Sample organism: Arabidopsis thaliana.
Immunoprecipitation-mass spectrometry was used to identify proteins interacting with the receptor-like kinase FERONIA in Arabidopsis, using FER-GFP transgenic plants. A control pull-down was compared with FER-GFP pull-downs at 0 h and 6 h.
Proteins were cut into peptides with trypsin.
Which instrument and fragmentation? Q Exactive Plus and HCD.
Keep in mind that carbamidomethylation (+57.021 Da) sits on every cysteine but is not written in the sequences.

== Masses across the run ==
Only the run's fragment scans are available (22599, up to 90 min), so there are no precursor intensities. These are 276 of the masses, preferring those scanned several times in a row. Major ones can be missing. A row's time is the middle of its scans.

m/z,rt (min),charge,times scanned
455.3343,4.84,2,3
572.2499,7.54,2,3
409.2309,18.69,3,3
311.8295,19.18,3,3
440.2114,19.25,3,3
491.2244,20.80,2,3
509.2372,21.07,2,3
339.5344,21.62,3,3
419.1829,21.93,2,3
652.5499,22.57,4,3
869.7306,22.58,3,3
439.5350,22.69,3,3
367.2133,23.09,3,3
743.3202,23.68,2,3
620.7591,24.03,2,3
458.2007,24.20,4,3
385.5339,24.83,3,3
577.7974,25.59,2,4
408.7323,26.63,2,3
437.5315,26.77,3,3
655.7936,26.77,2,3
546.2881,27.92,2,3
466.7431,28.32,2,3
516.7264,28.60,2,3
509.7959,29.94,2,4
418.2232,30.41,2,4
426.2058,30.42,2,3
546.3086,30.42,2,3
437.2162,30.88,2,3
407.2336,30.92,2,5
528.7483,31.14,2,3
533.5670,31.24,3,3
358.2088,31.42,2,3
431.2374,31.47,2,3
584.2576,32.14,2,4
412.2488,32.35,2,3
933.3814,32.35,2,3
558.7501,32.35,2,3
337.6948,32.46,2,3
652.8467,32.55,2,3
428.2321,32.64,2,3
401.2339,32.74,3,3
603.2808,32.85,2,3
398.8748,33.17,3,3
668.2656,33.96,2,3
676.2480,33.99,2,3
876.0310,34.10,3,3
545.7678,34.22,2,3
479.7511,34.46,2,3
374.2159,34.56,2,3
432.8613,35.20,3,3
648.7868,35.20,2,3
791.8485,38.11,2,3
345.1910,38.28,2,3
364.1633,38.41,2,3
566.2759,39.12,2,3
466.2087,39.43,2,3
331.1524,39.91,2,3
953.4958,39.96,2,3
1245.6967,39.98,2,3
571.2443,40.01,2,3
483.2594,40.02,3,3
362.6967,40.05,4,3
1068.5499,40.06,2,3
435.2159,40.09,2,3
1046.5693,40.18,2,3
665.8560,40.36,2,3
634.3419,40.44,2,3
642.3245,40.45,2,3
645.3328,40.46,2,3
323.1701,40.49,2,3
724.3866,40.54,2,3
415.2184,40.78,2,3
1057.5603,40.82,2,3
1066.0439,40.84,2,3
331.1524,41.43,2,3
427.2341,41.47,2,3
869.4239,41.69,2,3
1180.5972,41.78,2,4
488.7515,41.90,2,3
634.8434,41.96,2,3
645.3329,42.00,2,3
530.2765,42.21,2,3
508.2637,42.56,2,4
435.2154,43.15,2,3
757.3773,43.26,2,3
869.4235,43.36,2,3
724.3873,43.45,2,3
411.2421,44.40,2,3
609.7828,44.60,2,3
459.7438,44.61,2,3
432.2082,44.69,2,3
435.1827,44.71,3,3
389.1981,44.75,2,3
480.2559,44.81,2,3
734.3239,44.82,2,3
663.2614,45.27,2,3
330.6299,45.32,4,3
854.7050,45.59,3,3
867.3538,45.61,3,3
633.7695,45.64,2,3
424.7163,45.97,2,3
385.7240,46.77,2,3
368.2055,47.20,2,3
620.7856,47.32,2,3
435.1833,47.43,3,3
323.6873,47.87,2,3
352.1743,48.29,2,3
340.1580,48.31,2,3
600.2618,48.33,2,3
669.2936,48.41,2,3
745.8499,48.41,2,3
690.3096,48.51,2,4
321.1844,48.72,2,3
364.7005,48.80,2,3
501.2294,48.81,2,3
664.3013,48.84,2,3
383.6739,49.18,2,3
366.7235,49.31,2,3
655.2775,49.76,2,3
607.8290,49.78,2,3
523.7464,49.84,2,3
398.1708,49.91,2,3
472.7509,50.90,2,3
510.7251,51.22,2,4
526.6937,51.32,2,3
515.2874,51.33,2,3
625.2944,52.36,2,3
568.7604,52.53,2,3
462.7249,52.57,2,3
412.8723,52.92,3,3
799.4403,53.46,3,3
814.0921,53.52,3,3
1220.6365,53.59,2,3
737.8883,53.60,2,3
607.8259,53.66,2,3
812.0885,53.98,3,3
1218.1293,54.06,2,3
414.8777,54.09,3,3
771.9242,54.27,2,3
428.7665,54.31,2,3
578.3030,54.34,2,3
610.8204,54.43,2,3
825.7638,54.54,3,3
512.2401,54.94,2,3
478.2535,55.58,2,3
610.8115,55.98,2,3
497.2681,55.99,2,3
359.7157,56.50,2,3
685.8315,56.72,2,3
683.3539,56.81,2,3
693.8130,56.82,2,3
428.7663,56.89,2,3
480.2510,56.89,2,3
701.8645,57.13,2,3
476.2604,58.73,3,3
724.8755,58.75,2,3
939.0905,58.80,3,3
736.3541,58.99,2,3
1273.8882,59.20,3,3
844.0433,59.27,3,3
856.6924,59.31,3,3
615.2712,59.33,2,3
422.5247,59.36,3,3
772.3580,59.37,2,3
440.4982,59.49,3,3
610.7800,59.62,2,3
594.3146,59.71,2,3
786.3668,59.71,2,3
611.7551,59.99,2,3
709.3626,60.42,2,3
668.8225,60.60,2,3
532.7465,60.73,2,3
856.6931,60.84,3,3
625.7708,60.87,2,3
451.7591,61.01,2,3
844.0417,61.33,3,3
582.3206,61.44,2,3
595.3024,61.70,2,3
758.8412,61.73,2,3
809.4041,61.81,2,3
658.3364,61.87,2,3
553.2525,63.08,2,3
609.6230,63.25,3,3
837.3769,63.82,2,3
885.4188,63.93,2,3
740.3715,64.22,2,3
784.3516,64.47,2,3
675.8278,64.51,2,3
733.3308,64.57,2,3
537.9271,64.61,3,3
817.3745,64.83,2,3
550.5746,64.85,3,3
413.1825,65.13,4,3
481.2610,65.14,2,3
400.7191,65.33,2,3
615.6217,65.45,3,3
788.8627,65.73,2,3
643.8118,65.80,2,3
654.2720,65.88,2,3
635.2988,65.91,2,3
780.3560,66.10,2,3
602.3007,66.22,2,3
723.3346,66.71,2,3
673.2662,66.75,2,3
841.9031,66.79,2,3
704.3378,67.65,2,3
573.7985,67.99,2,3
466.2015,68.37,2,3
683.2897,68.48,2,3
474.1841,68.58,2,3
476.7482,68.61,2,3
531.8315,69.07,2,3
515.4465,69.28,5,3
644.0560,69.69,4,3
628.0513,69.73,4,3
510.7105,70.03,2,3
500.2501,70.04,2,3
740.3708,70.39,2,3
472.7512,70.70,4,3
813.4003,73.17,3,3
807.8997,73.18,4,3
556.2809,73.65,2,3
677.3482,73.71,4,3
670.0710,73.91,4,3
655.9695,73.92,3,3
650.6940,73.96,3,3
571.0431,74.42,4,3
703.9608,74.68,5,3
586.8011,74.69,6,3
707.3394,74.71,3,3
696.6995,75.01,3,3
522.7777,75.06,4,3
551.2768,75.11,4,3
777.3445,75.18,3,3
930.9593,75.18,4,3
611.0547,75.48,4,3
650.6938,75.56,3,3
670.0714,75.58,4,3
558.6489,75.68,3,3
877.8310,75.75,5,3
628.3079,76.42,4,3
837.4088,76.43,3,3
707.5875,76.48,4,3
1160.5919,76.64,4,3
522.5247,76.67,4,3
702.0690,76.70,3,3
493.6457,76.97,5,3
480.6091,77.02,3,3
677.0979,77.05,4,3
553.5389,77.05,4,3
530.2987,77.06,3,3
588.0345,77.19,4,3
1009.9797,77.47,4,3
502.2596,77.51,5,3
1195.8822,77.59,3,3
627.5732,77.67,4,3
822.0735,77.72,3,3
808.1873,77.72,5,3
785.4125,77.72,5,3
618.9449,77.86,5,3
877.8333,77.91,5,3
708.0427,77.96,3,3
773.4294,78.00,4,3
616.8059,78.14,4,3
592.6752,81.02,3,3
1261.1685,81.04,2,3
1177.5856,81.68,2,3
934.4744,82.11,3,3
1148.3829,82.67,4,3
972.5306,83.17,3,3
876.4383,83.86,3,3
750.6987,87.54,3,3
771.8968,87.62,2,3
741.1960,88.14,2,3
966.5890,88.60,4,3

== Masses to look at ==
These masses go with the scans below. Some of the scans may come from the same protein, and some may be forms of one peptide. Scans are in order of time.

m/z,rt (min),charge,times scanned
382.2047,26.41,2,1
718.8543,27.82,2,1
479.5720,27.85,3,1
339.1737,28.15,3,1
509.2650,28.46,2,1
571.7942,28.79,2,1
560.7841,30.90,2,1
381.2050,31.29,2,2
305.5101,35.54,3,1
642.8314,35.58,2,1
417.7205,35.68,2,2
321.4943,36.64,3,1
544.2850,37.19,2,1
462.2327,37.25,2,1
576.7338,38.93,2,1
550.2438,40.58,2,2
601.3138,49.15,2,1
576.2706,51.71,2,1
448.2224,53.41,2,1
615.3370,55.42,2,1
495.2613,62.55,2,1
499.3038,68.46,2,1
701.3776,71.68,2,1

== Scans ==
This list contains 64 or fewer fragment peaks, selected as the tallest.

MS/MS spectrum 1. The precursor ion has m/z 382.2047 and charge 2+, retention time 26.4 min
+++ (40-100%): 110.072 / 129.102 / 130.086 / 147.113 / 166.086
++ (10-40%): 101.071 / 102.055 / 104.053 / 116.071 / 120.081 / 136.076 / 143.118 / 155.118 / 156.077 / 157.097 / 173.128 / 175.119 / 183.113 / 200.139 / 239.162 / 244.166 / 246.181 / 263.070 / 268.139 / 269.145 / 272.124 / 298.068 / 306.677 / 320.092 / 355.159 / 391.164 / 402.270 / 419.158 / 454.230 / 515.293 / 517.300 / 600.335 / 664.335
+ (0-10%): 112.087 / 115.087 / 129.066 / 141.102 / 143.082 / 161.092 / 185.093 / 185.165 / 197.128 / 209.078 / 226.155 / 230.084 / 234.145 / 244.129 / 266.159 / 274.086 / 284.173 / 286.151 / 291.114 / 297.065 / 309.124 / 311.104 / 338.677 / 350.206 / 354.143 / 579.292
Fragment ions: {"y1": 147.113, "y2": 246.181, "y4": 402.270, "y5": 517.300, "y6": 664.335, "b4": 419.158, "y1-H2O": 129.102, "y1-NH3": 130.086, "y6-CH4SO": 600.335, "b2-CH4SO": 183.113, "b4-CH4SO": 355.159, "b5-CH4SO": 454.230, "a4": 391.164, "p-CH4SO^2+": 350.206, "DGV internal": 272.124, "M[Oxidation]DG internal": 320.092, "imm. M": 104.053}
Candidate peptides:
1. VM[Oxidation]DGVVK	near certain
From: PME1 (AXX17_At4g13940, A0A178V019)

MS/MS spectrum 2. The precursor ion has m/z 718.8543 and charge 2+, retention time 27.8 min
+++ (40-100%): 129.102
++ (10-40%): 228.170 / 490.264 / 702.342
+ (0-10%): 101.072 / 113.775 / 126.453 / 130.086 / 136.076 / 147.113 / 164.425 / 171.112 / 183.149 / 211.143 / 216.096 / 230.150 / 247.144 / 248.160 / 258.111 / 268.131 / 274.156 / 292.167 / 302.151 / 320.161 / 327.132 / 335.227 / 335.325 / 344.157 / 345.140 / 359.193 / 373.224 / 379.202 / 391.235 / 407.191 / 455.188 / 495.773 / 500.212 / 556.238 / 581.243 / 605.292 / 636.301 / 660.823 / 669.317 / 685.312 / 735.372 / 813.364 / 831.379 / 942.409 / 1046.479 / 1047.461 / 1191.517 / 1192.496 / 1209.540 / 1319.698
Fragment ions: {"y1": 147.113, "y2": 248.160, "y4": 490.264, "y5": 605.292, "y6": 702.342, "y7": 831.379, "y9": 1046.479, "y10": 1209.540, "y11^2+": 669.317, "b2": 228.170, "b3": 391.235, "b6": 735.372, "y1-H2O": 129.102, "y1-NH3": 130.086, "y2-H2O": 230.150, "y3-NH3": 359.193, "y6-NH3": 685.312, "y7-H2O": 813.364, "y7-H2O^2+": 407.191, "y8-NH3": 942.409, "y10-H2O": 1191.517, "y10-NH3": 1192.496, "b2-NH3": 211.143, "b3-H2O": 373.224, "SQ internal": 216.096, "QE internal": 258.111, "KY internal": 292.167, "PDN internal": 327.132, "NQT internal": 344.157, "SQE internal": 345.140, "PDNQ internal": 455.188, "PDNQT internal": 556.238, "imm. Q": 101.072, "imm. Y": 136.076}
Candidate peptides:
1. VKYSQEPDNQTK	near certain
From: Large ribosomal subunit protein uL22y (RPL17B, P51413)

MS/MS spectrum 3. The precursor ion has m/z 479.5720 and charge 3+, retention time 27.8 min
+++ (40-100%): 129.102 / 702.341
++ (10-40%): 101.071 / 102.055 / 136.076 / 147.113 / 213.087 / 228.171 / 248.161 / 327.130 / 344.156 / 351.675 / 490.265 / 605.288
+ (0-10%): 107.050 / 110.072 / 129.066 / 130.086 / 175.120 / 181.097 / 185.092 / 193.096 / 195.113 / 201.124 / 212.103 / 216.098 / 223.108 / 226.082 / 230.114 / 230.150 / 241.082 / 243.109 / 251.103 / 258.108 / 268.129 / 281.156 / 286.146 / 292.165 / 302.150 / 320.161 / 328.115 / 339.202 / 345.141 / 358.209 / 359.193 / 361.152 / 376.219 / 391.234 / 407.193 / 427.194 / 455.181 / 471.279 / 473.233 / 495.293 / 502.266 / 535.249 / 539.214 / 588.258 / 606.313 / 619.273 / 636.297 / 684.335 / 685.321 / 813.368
Same neutral mass as scan 2, at another charge and at about the same time. Recurring here: that scan's b2, b3, y1, y2, y4, y5 and y6.
Fragment ions: {"y1": 147.113, "y2": 248.161, "y3": 376.219, "y4": 490.265, "y5": 605.288, "y6": 702.341, "y6^2+": 351.675, "b2": 228.171, "b3": 391.234, "y1-H2O": 129.102, "y1-NH3": 130.086, "y2-H2O": 230.150, "y3-H2O": 358.209, "y3-NH3": 359.193, "y4-NH3": 473.233, "y5-NH3": 588.258, "y6-H2O": 684.335, "y6-NH3": 685.321, "y7-H2O": 813.368, "y7-H2O^2+": 407.193, "PD-CO internal": 185.092, "QT-H2O internal": 212.103, "PD internal": 213.087, "SQ internal": 216.098, "YS-CO internal": 223.108, "QT internal": 230.114, "NQ internal": 243.109, "YS internal": 251.103, "QE internal": 258.108, "KY internal": 292.165, "PDN internal": 327.130, "NQT internal": 344.156, "SQE internal": 345.141, "imm. Q": 101.071, "imm. E": 102.055, "imm. Y": 136.076}
Candidate peptides:
1. VKYSQEPDNQTK	near certain
From: Large ribosomal subunit protein uL22y (RPL17B, P51413)

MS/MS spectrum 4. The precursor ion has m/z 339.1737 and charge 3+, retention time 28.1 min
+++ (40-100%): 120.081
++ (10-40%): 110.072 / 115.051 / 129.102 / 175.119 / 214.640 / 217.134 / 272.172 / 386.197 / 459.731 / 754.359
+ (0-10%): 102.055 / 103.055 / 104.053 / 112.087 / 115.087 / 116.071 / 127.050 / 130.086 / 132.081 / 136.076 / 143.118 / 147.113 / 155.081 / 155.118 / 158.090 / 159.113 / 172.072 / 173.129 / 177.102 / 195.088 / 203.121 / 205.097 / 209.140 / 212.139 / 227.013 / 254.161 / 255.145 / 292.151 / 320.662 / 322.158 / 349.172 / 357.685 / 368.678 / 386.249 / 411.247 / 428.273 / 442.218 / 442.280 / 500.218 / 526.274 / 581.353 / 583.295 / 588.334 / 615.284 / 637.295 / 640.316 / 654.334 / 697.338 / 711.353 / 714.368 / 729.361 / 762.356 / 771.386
Fragment ions: {"y1": 175.119, "y2": 272.172, "y3": 428.273, "y3^2+": 214.640, "y7": 714.368, "y7^2+": 357.685, "y8": 771.386, "y8^2+": 386.197, "y9^2+": 459.731, "y1-NH3": 158.090, "y2-H2O": 254.161, "y2-NH3": 255.145, "y3-NH3": 411.247, "y4-NH3": 526.274, "y5-NH3": 583.295, "y5-NH3^2+": 292.151, "y6-NH3": 640.316, "y6-NH3^2+": 320.662, "y7-NH3": 697.338, "y7-NH3^2+": 349.172, "y8-NH3": 754.359, "a2": 217.134, "GG internal": 115.051, "GGG internal": 172.072, "FG-CO internal": 177.102, "FG internal": 205.097, "imm. R-NH3": 112.087, "imm. F": 120.081}
Candidate peptides:
1. PFGGGGDRPR	near certain
From: Small ribosomal subunit protein eS10y (RPS10B, Q9FFS8)

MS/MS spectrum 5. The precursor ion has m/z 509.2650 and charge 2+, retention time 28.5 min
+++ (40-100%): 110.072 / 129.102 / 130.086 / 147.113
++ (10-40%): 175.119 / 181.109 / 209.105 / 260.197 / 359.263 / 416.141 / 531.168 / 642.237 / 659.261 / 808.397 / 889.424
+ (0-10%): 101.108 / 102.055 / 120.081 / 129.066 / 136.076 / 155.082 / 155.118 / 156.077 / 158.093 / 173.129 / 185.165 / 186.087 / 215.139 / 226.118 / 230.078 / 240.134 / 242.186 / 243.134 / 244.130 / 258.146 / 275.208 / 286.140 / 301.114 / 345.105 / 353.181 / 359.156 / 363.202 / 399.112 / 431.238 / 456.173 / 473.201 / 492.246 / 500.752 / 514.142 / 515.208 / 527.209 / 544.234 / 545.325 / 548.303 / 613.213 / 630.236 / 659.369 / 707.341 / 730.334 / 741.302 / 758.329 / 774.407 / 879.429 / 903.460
Fragment ions: {"y1": 147.113, "y2": 260.197, "y3": 359.263, "y5": 545.325, "y6": 659.369, "y7": 774.407, "y8": 889.424, "b2": 244.130, "b3": 359.156, "b4": 473.201, "b5": 544.234, "b6": 659.261, "b7": 758.329, "y1-H2O": 129.102, "y1-NH3": 130.086, "y2-H2O": 242.186, "b2-H2O": 226.118, "b4-NH3": 456.173, "b5-NH3": 527.209, "b6-NH3": 642.237, "b7-NH3": 741.302, "a1": 101.108, "a7": 730.334, "p-NH3^2+": 500.752, "NA-CO internal": 158.093, "NA internal": 186.087, "DN internal": 230.078, "ADV internal": 286.140, "DNA internal": 301.114, "DDN internal": 345.105, "DDNA internal": 416.141}
Candidate peptides:
1. KDDNADVLK	near certain
From: Adenylate kinase 4 (ADK1, O82514)
Likely interfering peptide: HATFENAAR/2 at m/z 508.75, with y1 175.119, y4 431.238, y6 707.341, y7 808.397, y8 879.429

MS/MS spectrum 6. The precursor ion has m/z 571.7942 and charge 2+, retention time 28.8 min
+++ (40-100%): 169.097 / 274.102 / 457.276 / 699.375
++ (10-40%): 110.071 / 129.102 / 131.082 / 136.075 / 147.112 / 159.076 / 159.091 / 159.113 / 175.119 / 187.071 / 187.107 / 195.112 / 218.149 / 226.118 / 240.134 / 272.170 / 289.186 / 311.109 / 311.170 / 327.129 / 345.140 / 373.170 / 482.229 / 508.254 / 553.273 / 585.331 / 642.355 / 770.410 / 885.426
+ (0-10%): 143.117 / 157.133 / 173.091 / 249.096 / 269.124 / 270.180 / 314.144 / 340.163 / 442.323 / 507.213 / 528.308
Fragment ions: {"y1": 147.112, "y2": 218.149, "y3": 289.186, "y5": 457.276, "y6": 528.308, "y7": 585.331, "y8": 642.355, "y9": 699.375, "y10": 770.410, "y11": 885.426, "b2": 187.107, "b4": 373.170, "y1-H2O": 129.102, "b2-H2O": 169.097, "b3-H2O": 240.134, "a2": 159.113, "SA-CO internal": 131.082, "SA internal": 159.076, "AD internal": 187.071, "GAP internal": 226.118, "SAD internal": 274.102, "APAA internal": 311.170, "SADA internal": 345.140}
Candidate peptides:
1. VSADAGGGAPAAAK	near certain
From: Large ribosomal subunit protein uL10y (RPP0B, Q42112)

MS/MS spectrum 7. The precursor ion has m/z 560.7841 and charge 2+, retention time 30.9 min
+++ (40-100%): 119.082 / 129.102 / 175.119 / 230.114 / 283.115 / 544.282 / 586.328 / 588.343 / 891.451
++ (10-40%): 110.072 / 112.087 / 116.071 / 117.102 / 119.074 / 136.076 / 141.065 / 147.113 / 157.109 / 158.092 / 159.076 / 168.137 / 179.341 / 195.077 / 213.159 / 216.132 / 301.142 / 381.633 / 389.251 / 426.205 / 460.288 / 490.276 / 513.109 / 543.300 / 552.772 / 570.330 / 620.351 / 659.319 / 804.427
Fragment ions: {"y1": 175.119, "y3": 389.251, "y4": 460.288, "y5": 588.343, "y7": 804.427, "y8": 891.451, "b2": 230.114, "y1-H2O": 157.109, "y1-NH3": 158.092, "imm. R-NH3": 112.087}
Candidate peptides:
1. TQSTDQALTR	near certain
From: Probable pectinesterase/pectinesterase inhibitor 51 (PME51, Q9LXD9)

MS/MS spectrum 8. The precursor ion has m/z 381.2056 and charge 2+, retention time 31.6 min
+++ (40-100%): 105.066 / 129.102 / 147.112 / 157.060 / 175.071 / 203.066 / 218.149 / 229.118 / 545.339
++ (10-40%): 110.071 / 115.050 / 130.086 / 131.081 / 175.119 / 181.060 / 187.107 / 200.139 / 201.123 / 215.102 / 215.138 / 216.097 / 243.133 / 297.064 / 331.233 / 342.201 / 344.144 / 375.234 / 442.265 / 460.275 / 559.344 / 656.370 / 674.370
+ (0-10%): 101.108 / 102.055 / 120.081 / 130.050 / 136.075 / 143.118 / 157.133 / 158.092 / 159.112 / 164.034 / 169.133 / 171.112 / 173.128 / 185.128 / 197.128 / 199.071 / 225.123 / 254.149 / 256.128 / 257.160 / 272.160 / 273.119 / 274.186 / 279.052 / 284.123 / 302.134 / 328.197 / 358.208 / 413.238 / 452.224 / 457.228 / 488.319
Fragment ions: {"y1": 147.112, "y2": 218.149, "y3": 331.233, "y4": 460.275, "y5": 559.344, "y6": 674.370, "b2": 203.066, "b3": 302.134, "y1-H2O": 129.102, "y1-NH3": 130.086, "y2-H2O": 200.139, "y2-NH3": 201.123, "y4-H2O": 442.265, "b3-H2O": 284.123, "a2": 175.071, "VEL internal": 342.201, "DVE internal": 344.144, "VELA internal": 413.238, "DVEL internal": 457.228, "imm. K": 101.108, "imm. E": 102.055}
Candidate peptides:
1. SDVELAK	near certain
From: Ribulose bisphosphate carboxylase small subunit 2B, chloroplastic (RBCS-2B, P10797) (or a close relative)

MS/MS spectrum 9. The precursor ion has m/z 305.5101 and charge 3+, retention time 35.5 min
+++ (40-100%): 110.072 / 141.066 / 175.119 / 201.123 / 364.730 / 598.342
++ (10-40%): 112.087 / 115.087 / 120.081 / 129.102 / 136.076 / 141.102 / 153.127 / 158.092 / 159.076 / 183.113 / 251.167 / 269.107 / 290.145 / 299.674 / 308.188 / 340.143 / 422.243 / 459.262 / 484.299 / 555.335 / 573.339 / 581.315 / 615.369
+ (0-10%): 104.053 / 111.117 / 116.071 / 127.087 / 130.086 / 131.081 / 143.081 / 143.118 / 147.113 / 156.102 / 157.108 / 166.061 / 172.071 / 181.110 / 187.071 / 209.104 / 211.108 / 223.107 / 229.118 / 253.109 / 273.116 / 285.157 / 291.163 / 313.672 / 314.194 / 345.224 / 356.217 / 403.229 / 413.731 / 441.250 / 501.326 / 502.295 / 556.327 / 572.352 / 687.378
Fragment ions: {"y1": 175.119, "y4": 501.326, "y4^2+": 251.167, "y5": 615.369, "y5^2+": 308.188, "y6^2+": 364.730, "y7^2+": 422.243, "b2": 187.071, "y1-H2O": 157.108, "y1-NH3": 158.092, "y2-NH3": 314.194, "y4-NH3": 484.299, "y5-NH3": 598.342, "y5-NH3^2+": 299.674, "y6-NH3^2+": 356.217, "y7-NH3^2+": 413.731, "a2": 159.076, "ING internal": 285.157, "imm. R-NH3": 112.087}
Candidate peptides:
1. ADINGLRR	near certain
From: Keratin, type I cytoskeletal 10 (KRT10, P13645, Homo sapiens) (or a close relative), a common contaminant

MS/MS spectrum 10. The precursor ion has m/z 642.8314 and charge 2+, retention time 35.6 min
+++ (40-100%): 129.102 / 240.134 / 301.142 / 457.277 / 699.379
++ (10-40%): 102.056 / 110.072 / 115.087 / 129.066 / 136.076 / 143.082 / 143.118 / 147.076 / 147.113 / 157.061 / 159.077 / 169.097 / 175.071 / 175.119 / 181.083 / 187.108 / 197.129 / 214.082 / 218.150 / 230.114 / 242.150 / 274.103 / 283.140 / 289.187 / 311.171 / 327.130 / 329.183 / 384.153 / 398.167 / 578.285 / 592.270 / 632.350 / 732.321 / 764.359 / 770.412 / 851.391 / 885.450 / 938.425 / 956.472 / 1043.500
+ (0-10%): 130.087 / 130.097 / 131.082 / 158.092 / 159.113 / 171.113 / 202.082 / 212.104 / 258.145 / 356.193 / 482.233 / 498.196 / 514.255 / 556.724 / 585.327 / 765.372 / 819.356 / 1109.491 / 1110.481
Relative to scan 6, this peptide measures about 142.07 Da heavier. Shared peaks include scan 6's y1, y2, y3, y5, y7, y9 and y10. Moved by the same mass: scan 6's b2 to 329.183 (b4 here).
Fragment ions: {"y1": 147.113, "y2": 218.150, "y3": 289.187, "y5": 457.277, "y7": 585.327, "y9": 699.379, "y10": 770.412, "y11": 885.450, "y12": 956.472, "y13": 1043.500, "b2": 143.082, "b3": 242.150, "b4": 329.183, "y1-H2O": 129.102, "y1-NH3": 130.087, "b4-H2O": 311.171, "a2": 115.087, "APA internal": 240.134, "AVS internal": 258.145, "SAD internal": 274.103, "GGAP internal": 283.140}
Candidate peptides:
1. AAVSADAGGGAPAAAK	near certain
From: Large ribosomal subunit protein uL10y (RPP0B, Q42112)

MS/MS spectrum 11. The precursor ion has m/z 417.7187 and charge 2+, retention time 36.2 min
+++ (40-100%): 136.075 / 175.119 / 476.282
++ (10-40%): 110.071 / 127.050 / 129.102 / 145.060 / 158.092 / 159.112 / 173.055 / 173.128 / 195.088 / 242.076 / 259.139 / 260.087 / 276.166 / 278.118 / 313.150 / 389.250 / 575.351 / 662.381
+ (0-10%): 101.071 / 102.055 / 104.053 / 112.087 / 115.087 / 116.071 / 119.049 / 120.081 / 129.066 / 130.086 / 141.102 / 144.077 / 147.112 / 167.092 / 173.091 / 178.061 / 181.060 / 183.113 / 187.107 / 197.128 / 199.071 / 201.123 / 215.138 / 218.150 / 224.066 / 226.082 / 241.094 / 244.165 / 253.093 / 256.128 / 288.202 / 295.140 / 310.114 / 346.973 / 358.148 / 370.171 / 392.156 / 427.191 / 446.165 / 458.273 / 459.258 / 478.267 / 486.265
Fragment ions: {"y1": 175.119, "y2": 276.166, "y3": 389.250, "y4": 476.282, "y5": 575.351, "y6": 662.381, "b2": 173.055, "b3": 260.087, "y1-NH3": 158.092, "y2-NH3": 259.139, "y4-H2O": 458.273, "y4-NH3": 459.258, "b3-H2O": 242.076, "a2": 145.060, "imm. R-NH3": 112.087}
Candidate peptides:
1. GDSVSITR	near certain
From: Large ribosomal subunit protein eL22y (RPL22C, Q9FE58)

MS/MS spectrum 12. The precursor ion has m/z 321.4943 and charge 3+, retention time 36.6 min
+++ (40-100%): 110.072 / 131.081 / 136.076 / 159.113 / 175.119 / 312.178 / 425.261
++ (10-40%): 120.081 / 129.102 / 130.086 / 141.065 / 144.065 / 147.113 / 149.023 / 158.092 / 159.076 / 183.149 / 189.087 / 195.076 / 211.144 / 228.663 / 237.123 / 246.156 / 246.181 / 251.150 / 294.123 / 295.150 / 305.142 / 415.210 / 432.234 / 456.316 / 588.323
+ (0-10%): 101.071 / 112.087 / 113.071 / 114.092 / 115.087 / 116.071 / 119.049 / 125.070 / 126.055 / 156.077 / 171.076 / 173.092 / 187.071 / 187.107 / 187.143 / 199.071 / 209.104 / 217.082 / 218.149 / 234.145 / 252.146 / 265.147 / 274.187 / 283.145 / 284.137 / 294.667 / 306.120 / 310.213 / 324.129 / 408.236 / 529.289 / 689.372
Fragment ions: {"y1": 175.119, "y2": 312.178, "y3": 425.261, "y4": 588.323, "y4^2+": 294.667, "y5": 689.372, "b2": 159.076, "y1-NH3": 158.092, "y2-NH3": 295.150, "y3-NH3": 408.236, "b2-H2O": 141.065, "a2": 131.081, "AD internal": 187.071, "DT-CO internal": 189.087, "DT-H2O internal": 199.071, "DT internal": 217.082, "LH internal": 251.150, "imm. H": 110.072, "imm. R-NH3": 112.087, "imm. Y": 136.076}
Candidate peptides:
1. SADTYLHR	near certain
From: DEAD-box ATP-dependent RNA helicase 56 (RH56, Q9LFN6) (or a close relative)

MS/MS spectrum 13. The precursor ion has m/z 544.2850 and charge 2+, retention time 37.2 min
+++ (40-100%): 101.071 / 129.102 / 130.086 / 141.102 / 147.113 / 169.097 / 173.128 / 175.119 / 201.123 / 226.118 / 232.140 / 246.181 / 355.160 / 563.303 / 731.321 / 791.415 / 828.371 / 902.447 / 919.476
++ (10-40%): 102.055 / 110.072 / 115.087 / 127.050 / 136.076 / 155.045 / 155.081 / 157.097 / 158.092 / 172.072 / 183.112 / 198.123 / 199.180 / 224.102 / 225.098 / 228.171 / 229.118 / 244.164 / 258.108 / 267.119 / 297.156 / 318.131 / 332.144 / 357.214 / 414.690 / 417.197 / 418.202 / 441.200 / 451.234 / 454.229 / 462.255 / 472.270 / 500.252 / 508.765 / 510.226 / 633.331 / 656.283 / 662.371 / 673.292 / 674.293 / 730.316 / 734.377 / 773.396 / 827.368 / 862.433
Fragment ions: {"y1": 147.113, "y2": 246.181, "y4": 462.255, "y5": 563.303, "y6": 662.371, "y7": 791.415, "y8": 919.476, "y9^2+": 508.765, "b2": 169.097, "b3": 297.156, "y1-H2O": 129.102, "y1-NH3": 130.086, "y2-H2O": 228.171, "y3-H2O": 357.214, "y7-H2O": 773.396, "y8-NH3": 902.447, "y8-H2O^2+": 451.234, "y9-NH3^2+": 500.252, "a2": 141.102, "TSE internal": 318.131, "PQE internal": 355.160, "EVTS internal": 417.197, "PQEV internal": 454.229, "imm. Q": 101.071, "imm. E": 102.055}
Candidate peptides:
1. APQEVTSEVK	near certain
From: Adenylate kinase 4 (ADK1, O82514)

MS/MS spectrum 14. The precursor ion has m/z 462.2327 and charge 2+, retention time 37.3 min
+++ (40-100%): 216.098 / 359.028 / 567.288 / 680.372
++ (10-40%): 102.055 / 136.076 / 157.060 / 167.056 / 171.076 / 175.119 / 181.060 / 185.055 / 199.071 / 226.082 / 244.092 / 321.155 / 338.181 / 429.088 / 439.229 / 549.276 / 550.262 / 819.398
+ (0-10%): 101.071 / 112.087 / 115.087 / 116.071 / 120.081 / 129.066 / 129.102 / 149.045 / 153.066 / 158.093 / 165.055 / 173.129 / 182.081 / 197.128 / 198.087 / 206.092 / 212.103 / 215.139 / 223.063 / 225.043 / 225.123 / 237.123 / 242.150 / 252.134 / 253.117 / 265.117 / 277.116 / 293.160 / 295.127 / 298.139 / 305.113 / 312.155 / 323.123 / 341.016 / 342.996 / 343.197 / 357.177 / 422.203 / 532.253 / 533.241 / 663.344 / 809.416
Fragment ions: {"y1": 175.119, "y2": 338.181, "y3": 439.229, "y4": 567.288, "y5": 680.372, "y6": 809.416, "b2": 244.092, "b3": 357.177, "y1-NH3": 158.093, "y2-NH3": 321.155, "y3-NH3": 422.203, "y4-H2O": 549.276, "y4-NH3": 550.262, "y5-NH3": 663.344, "b2-H2O": 226.082, "a2": 216.098, "TY-CO internal": 237.123, "IQ internal": 242.150, "TY internal": 265.117, "IQT internal": 343.197, "imm. Q": 101.071, "imm. E": 102.055, "imm. R-NH3": 112.087, "imm. Y": 136.076}
Candidate peptides:
1. NEIQTYR	near certain
From: Keratin, type I cytoskeletal 10 (KRT10, P13645, Homo sapiens) (or a close relative), a common contaminant

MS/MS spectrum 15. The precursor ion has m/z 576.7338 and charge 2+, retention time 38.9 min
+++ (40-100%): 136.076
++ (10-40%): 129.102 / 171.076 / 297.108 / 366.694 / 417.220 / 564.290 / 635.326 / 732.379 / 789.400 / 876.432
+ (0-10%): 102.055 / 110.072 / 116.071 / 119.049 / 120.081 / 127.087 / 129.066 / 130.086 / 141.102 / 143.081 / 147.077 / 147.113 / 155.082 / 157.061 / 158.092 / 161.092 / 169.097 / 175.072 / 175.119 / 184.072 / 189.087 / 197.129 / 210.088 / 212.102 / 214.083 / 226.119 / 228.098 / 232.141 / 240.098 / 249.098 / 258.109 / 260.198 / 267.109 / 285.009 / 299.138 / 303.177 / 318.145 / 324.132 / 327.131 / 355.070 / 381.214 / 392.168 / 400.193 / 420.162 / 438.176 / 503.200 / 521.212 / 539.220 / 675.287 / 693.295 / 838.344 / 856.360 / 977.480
Fragment ions: {"y2": 297.108, "b2": 267.109, "b3": 324.132, "b4": 438.176, "b5": 539.220, "b7": 693.295, "b8": 856.360, "y9-H2O^2+": 503.200, "b2-H2O": 249.098, "b4-H2O": 420.162, "b5-H2O": 521.212, "b7-H2O": 675.287, "b8-H2O": 838.344, "a1": 102.055, "PGY internal": 318.145, "imm. H": 110.072, "imm. Y": 136.076}
Candidate peptides:
1. EHGNTPGYYD	near certain
From: Ribulose bisphosphate carboxylase small subunit 2B, chloroplastic (RBCS-2B, P10797) (or a close relative)

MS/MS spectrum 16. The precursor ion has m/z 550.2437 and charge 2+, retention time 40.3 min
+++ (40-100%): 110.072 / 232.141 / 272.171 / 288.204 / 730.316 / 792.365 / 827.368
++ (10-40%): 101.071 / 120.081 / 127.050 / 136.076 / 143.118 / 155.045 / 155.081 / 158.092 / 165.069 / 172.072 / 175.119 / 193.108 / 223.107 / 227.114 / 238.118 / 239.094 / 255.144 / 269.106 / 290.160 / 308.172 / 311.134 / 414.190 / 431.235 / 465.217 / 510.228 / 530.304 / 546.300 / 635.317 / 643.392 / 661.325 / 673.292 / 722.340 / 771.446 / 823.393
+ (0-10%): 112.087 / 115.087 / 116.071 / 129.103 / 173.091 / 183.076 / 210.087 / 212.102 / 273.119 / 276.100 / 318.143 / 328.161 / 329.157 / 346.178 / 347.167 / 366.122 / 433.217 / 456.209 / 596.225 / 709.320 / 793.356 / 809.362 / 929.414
Fragment ions: {"y1": 175.119, "y2": 232.141, "y3": 347.167, "y4": 510.228, "y5": 673.292, "y6": 730.316, "y7": 827.368, "y7^2+": 414.190, "b2": 172.072, "b3": 273.119, "y1-NH3": 158.092, "y3-H2O": 329.157, "y7-H2O": 809.362, "b2-NH3": 155.045, "PGY internal": 318.143, "imm. R-NH3": 112.087, "imm. Y": 136.076}
Candidate peptides:
1. GNTPGYYDGR	near certain
From: Ribulose bisphosphate carboxylase small subunit 2B, chloroplastic (RBCS-2B, P10797) (or a close relative)

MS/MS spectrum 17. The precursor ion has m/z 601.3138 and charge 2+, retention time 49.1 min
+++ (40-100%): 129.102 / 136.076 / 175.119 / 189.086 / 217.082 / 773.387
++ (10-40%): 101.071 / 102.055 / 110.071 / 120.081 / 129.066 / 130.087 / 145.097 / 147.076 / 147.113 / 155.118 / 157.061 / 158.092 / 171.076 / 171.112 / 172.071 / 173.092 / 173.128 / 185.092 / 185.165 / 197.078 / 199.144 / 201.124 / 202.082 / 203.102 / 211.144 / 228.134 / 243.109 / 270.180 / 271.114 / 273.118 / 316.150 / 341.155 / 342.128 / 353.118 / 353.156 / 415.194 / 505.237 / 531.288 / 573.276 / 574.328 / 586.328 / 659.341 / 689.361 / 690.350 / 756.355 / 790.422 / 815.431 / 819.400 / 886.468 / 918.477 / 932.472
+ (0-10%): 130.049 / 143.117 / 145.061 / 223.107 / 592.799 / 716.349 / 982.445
Fragment ions: {"y1": 175.119, "y4": 531.288, "y5": 659.341, "y6": 773.387, "y7": 886.468, "b2": 217.082, "b3": 316.150, "y1-NH3": 158.092, "y3-NH3": 415.194, "y6-NH3": 756.355, "a2": 189.086, "p-NH3^2+": 592.799, "imm. Q": 101.071, "imm. E": 102.055}
Candidate peptides:
1. SEVLNQVQER	near certain
From: DEAD-box ATP-dependent RNA helicase 56 (RH56, Q9LFN6) (or a close relative)

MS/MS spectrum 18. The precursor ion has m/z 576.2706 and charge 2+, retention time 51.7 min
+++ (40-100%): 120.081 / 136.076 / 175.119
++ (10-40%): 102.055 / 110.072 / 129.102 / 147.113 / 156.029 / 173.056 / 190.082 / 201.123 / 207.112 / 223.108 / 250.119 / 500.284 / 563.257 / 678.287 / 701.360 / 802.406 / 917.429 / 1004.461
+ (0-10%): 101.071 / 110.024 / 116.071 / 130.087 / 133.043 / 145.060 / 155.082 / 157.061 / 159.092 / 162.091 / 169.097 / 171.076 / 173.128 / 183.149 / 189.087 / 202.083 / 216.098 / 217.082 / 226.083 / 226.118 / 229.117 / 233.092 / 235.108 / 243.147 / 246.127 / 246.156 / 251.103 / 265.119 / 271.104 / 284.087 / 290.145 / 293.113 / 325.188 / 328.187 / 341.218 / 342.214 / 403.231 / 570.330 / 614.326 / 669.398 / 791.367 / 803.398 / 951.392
Fragment ions: {"y1": 175.119, "y2": 290.145, "y3": 403.231, "y4": 500.284, "y5": 614.326, "y6": 701.360, "y7": 802.406, "y8": 917.429, "y9": 1004.461, "b2": 235.108, "a2": 207.112, "NPI internal": 325.188, "imm. F": 120.081}
Candidate peptides:
1. FSDTSNPIDR	near certain
From: Nucleobase-ascorbate transporter 6 (NAT6, Q27GI3)

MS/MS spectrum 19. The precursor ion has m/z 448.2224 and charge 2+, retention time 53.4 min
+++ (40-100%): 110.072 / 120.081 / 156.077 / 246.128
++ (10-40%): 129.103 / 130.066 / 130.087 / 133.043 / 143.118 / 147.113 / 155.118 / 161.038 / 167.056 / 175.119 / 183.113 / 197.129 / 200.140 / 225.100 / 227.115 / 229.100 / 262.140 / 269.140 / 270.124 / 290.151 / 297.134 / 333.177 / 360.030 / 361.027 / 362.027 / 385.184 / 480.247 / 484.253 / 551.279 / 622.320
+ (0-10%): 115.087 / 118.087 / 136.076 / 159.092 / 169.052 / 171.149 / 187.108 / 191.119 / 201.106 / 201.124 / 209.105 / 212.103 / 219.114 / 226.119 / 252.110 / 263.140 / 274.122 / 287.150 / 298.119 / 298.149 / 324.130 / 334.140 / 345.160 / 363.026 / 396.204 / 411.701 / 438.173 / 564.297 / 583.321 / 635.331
Fragment ions: {"y1": 147.113, "y2": 262.140, "y3": 333.177, "y4": 480.247, "y5": 551.279, "y6": 622.320, "b2": 274.122, "b3": 345.160, "y1-H2O": 129.103, "y1-NH3": 130.087, "a1": 133.043, "a2": 246.128, "AAF internal": 290.151, "FAD internal": 334.140, "imm. F": 120.081}
Candidate peptides:
1. CLAAFADK	near certain
From: PME1 (AXX17_At4g13940, A0A178V019)

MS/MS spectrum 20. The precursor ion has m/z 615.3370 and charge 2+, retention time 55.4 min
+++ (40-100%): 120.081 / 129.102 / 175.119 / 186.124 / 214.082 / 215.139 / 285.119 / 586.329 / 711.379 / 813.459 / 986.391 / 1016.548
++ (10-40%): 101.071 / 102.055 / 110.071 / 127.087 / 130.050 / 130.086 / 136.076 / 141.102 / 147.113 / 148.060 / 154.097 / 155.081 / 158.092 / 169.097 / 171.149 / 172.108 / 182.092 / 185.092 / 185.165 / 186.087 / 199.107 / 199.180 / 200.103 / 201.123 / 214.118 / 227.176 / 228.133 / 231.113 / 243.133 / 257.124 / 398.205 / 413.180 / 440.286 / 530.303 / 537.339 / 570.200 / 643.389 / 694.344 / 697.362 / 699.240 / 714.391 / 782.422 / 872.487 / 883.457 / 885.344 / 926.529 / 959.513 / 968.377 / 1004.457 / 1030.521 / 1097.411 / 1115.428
Fragment ions: {"y1": 175.119, "y4": 530.303, "y5": 643.389, "y7": 872.487, "y9": 1016.548, "b2": 214.118, "y1-NH3": 158.092, "a2": 186.124, "imm. Q": 101.071}
Candidate peptides:
1. NVGSTQLQNIR	very likely
From: Large ribosomal subunit protein uL10y (RPP0B, Q42112) (or a close relative)

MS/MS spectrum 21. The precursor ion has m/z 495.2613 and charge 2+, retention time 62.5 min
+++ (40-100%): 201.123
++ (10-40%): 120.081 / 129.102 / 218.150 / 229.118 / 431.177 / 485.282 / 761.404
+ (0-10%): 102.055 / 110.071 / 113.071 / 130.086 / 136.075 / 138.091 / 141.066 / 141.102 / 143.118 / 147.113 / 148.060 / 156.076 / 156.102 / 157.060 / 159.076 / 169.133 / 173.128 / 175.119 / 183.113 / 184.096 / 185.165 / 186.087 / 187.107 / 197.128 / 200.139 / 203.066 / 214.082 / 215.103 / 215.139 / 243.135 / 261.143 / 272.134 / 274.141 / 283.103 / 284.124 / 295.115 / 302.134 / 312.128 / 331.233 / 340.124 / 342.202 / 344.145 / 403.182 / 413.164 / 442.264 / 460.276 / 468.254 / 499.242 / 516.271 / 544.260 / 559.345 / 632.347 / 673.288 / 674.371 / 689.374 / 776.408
Against scan 8, the neutral mass is about 228.11 Da heavier. Recurring here: scan 8's y1, y2, y3, y4, y5 and y6. Moved by the same mass: scan 8's b2 to 431.177 (b4 here).
Fragment ions: {"y1": 147.113, "y2": 218.150, "y3": 331.233, "y4": 460.276, "y5": 559.345, "y6": 674.371, "y7": 761.404, "b2": 229.118, "b4": 431.177, "y1-H2O": 129.102, "y1-NH3": 130.086, "y2-H2O": 200.139, "y4-H2O": 442.264, "b4-H2O": 413.164, "a2": 201.123, "a4": 403.182, "DV-CO internal": 187.107, "SD internal": 203.066, "DV internal": 215.103, "EL-CO internal": 215.139, "EL internal": 243.135, "SDV-H2O internal": 284.124, "SDV internal": 302.134, "VEL internal": 342.202, "DVE internal": 344.145, "imm. E": 102.055}
Candidate peptides:
1. DLSDVELAK	near certain
From: Ribulose bisphosphate carboxylase small subunit 2B, chloroplastic (RBCS-2B, P10797) (or a close relative)

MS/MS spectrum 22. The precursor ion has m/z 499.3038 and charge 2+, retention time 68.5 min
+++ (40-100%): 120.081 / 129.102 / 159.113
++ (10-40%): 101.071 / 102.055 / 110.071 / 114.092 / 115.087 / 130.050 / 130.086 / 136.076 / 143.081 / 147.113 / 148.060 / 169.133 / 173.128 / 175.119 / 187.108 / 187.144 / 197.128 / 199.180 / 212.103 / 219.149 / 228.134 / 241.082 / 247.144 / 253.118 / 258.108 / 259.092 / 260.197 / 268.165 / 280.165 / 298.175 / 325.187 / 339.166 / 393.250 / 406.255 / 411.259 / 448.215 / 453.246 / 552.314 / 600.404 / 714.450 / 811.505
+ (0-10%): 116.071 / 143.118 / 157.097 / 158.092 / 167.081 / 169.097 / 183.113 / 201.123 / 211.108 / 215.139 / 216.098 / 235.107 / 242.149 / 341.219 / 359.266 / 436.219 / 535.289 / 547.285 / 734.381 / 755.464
Fragment ions: {"y1": 147.113, "y2": 260.197, "y3": 359.266, "y5": 600.404, "y6": 714.450, "y7": 811.505, "y7^2+": 406.255, "b2": 187.108, "y1-H2O": 129.102, "y1-NH3": 130.086, "b2-H2O": 169.097, "a2": 159.113, "PNL internal": 325.187, "LQV internal": 341.219, "PNLQ internal": 453.246, "PNLQV internal": 552.314, "imm. Q": 101.071}
Candidate peptides:
1. SVPNLQVIK	near certain
From: Small ribosomal subunit protein eS10y (RPS10B, Q9FFS8)

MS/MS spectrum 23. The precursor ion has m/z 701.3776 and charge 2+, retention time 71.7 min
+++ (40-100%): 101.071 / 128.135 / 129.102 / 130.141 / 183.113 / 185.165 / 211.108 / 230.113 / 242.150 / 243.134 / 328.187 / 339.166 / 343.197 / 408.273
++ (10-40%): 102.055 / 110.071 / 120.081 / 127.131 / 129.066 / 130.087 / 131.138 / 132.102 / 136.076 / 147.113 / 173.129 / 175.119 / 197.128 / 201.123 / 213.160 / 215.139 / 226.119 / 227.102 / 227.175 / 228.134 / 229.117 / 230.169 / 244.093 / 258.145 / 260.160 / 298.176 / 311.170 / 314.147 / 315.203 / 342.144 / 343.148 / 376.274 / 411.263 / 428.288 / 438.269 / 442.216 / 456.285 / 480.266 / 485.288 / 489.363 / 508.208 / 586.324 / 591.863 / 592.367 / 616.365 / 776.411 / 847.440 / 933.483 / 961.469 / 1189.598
Fragment ions: {"y1": 147.113, "y5": 616.365, "y10": 1189.598, "b2": 213.160, "b3": 328.187, "y1-H2O": 129.102, "y1-NH3": 130.087, "y2-H2O": 258.145, "a2": 185.165, "imm. Q": 101.071, "imm. E": 102.055}
Candidate peptides:
1. VLDLTEDQLVEK	very likely
From: Large ribosomal subunit protein uL10y (RPP0B, Q42112) (or a close relative)

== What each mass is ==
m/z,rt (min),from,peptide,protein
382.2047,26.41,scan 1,VM[Oxidation]DGVVK,PME1 (A0A178V019)
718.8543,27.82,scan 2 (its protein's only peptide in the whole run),VKYSQEPDNQTK,RPL17B (rests on one peptide)
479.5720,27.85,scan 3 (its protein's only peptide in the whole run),VKYSQEPDNQTK,RPL17B (rests on one peptide)
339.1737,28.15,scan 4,PFGGGGDRPR,RPS10B
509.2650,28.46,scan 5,KDDNADVLK,ADK1
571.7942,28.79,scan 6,VSADAGGGAPAAAK,RPP0B
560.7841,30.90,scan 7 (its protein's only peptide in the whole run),TQSTDQALTR,PME51 (rests on one peptide)
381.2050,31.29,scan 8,SDVELAK,RBCS-2B (or a close relative)
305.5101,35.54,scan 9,ADINGLRR,"KRT10 of Homo sapiens (or a close relative), a contaminant"
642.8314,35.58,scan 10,AAVSADAGGGAPAAAK,RPP0B
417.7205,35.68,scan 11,GDSVSITR,RPL22C
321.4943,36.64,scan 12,SADTYLHR,RH56 (or a close relative)
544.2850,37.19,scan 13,APQEVTSEVK,ADK1
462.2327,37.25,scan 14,NEIQTYR,"KRT10 of Homo sapiens (or a close relative), a contaminant"
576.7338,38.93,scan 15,EHGNTPGYYD,RBCS-2B (or a close relative)
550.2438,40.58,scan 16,GNTPGYYDGR,RBCS-2B (or a close relative)
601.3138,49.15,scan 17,SEVLNQVQER,RH56 (or a close relative)
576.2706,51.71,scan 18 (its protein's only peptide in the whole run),FSDTSNPIDR,NAT6 (rests on one peptide)
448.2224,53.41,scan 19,CLAAFADK,PME1 (A0A178V019)
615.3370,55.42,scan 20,NVGSTQLQNIR,RPP0B (or a close relative)
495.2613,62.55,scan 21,DLSDVELAK,RBCS-2B (or a close relative)
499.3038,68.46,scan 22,SVPNLQVIK,RPS10B
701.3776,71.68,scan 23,VLDLTEDQLVEK,RPP0B (or a close relative)

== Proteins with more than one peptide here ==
- Scans 1 and 19: 2 peptides of PME1 (AXX17_At4g13940, A0A178V019). These scans cover residues 56-63 and 170-176 of its 206 residues.
- Scans 4 and 22: 2 peptides of Small ribosomal subunit protein eS10y (RPS10B, Q9FFS8). These scans cover residues 37-45 and 102-111 of its 180 residues.
- Scans 5 and 13: 2 peptides of Adenylate kinase 4 (ADK1, O82514). These scans cover residues 194-202 and 233-242 of its 246 residues.
- Scans 6, 10, 20 and 23: 4 peptides of Large ribosomal subunit protein uL10y (RPP0B, Q42112). These scans cover residues 34-44, 205-216 and 283-298 of its 320 residues. 2 of the peptides could also come from a close relative.
- Scans 8, 15, 16 and 21: 4 peptides of Ribulose bisphosphate carboxylase small subunit 2B, chloroplastic (RBCS-2B, P10797). These scans cover residues 75-83 and 109-120 of its 181 residues. Each could also come from a close relative.
- Scans 9 and 14: 2 peptides of Keratin, type I cytoskeletal 10 (KRT10, P13645, Homo sapiens), a common contaminant. These scans cover residues 250-257 and 444-450 of its 584 residues.
- Scans 12 and 17: 2 peptides of DEAD-box ATP-dependent RNA helicase 56 (RH56, Q9LFN6). These scans cover residues 368-375 and 398-407 of its 427 residues. Each could also come from a close relative.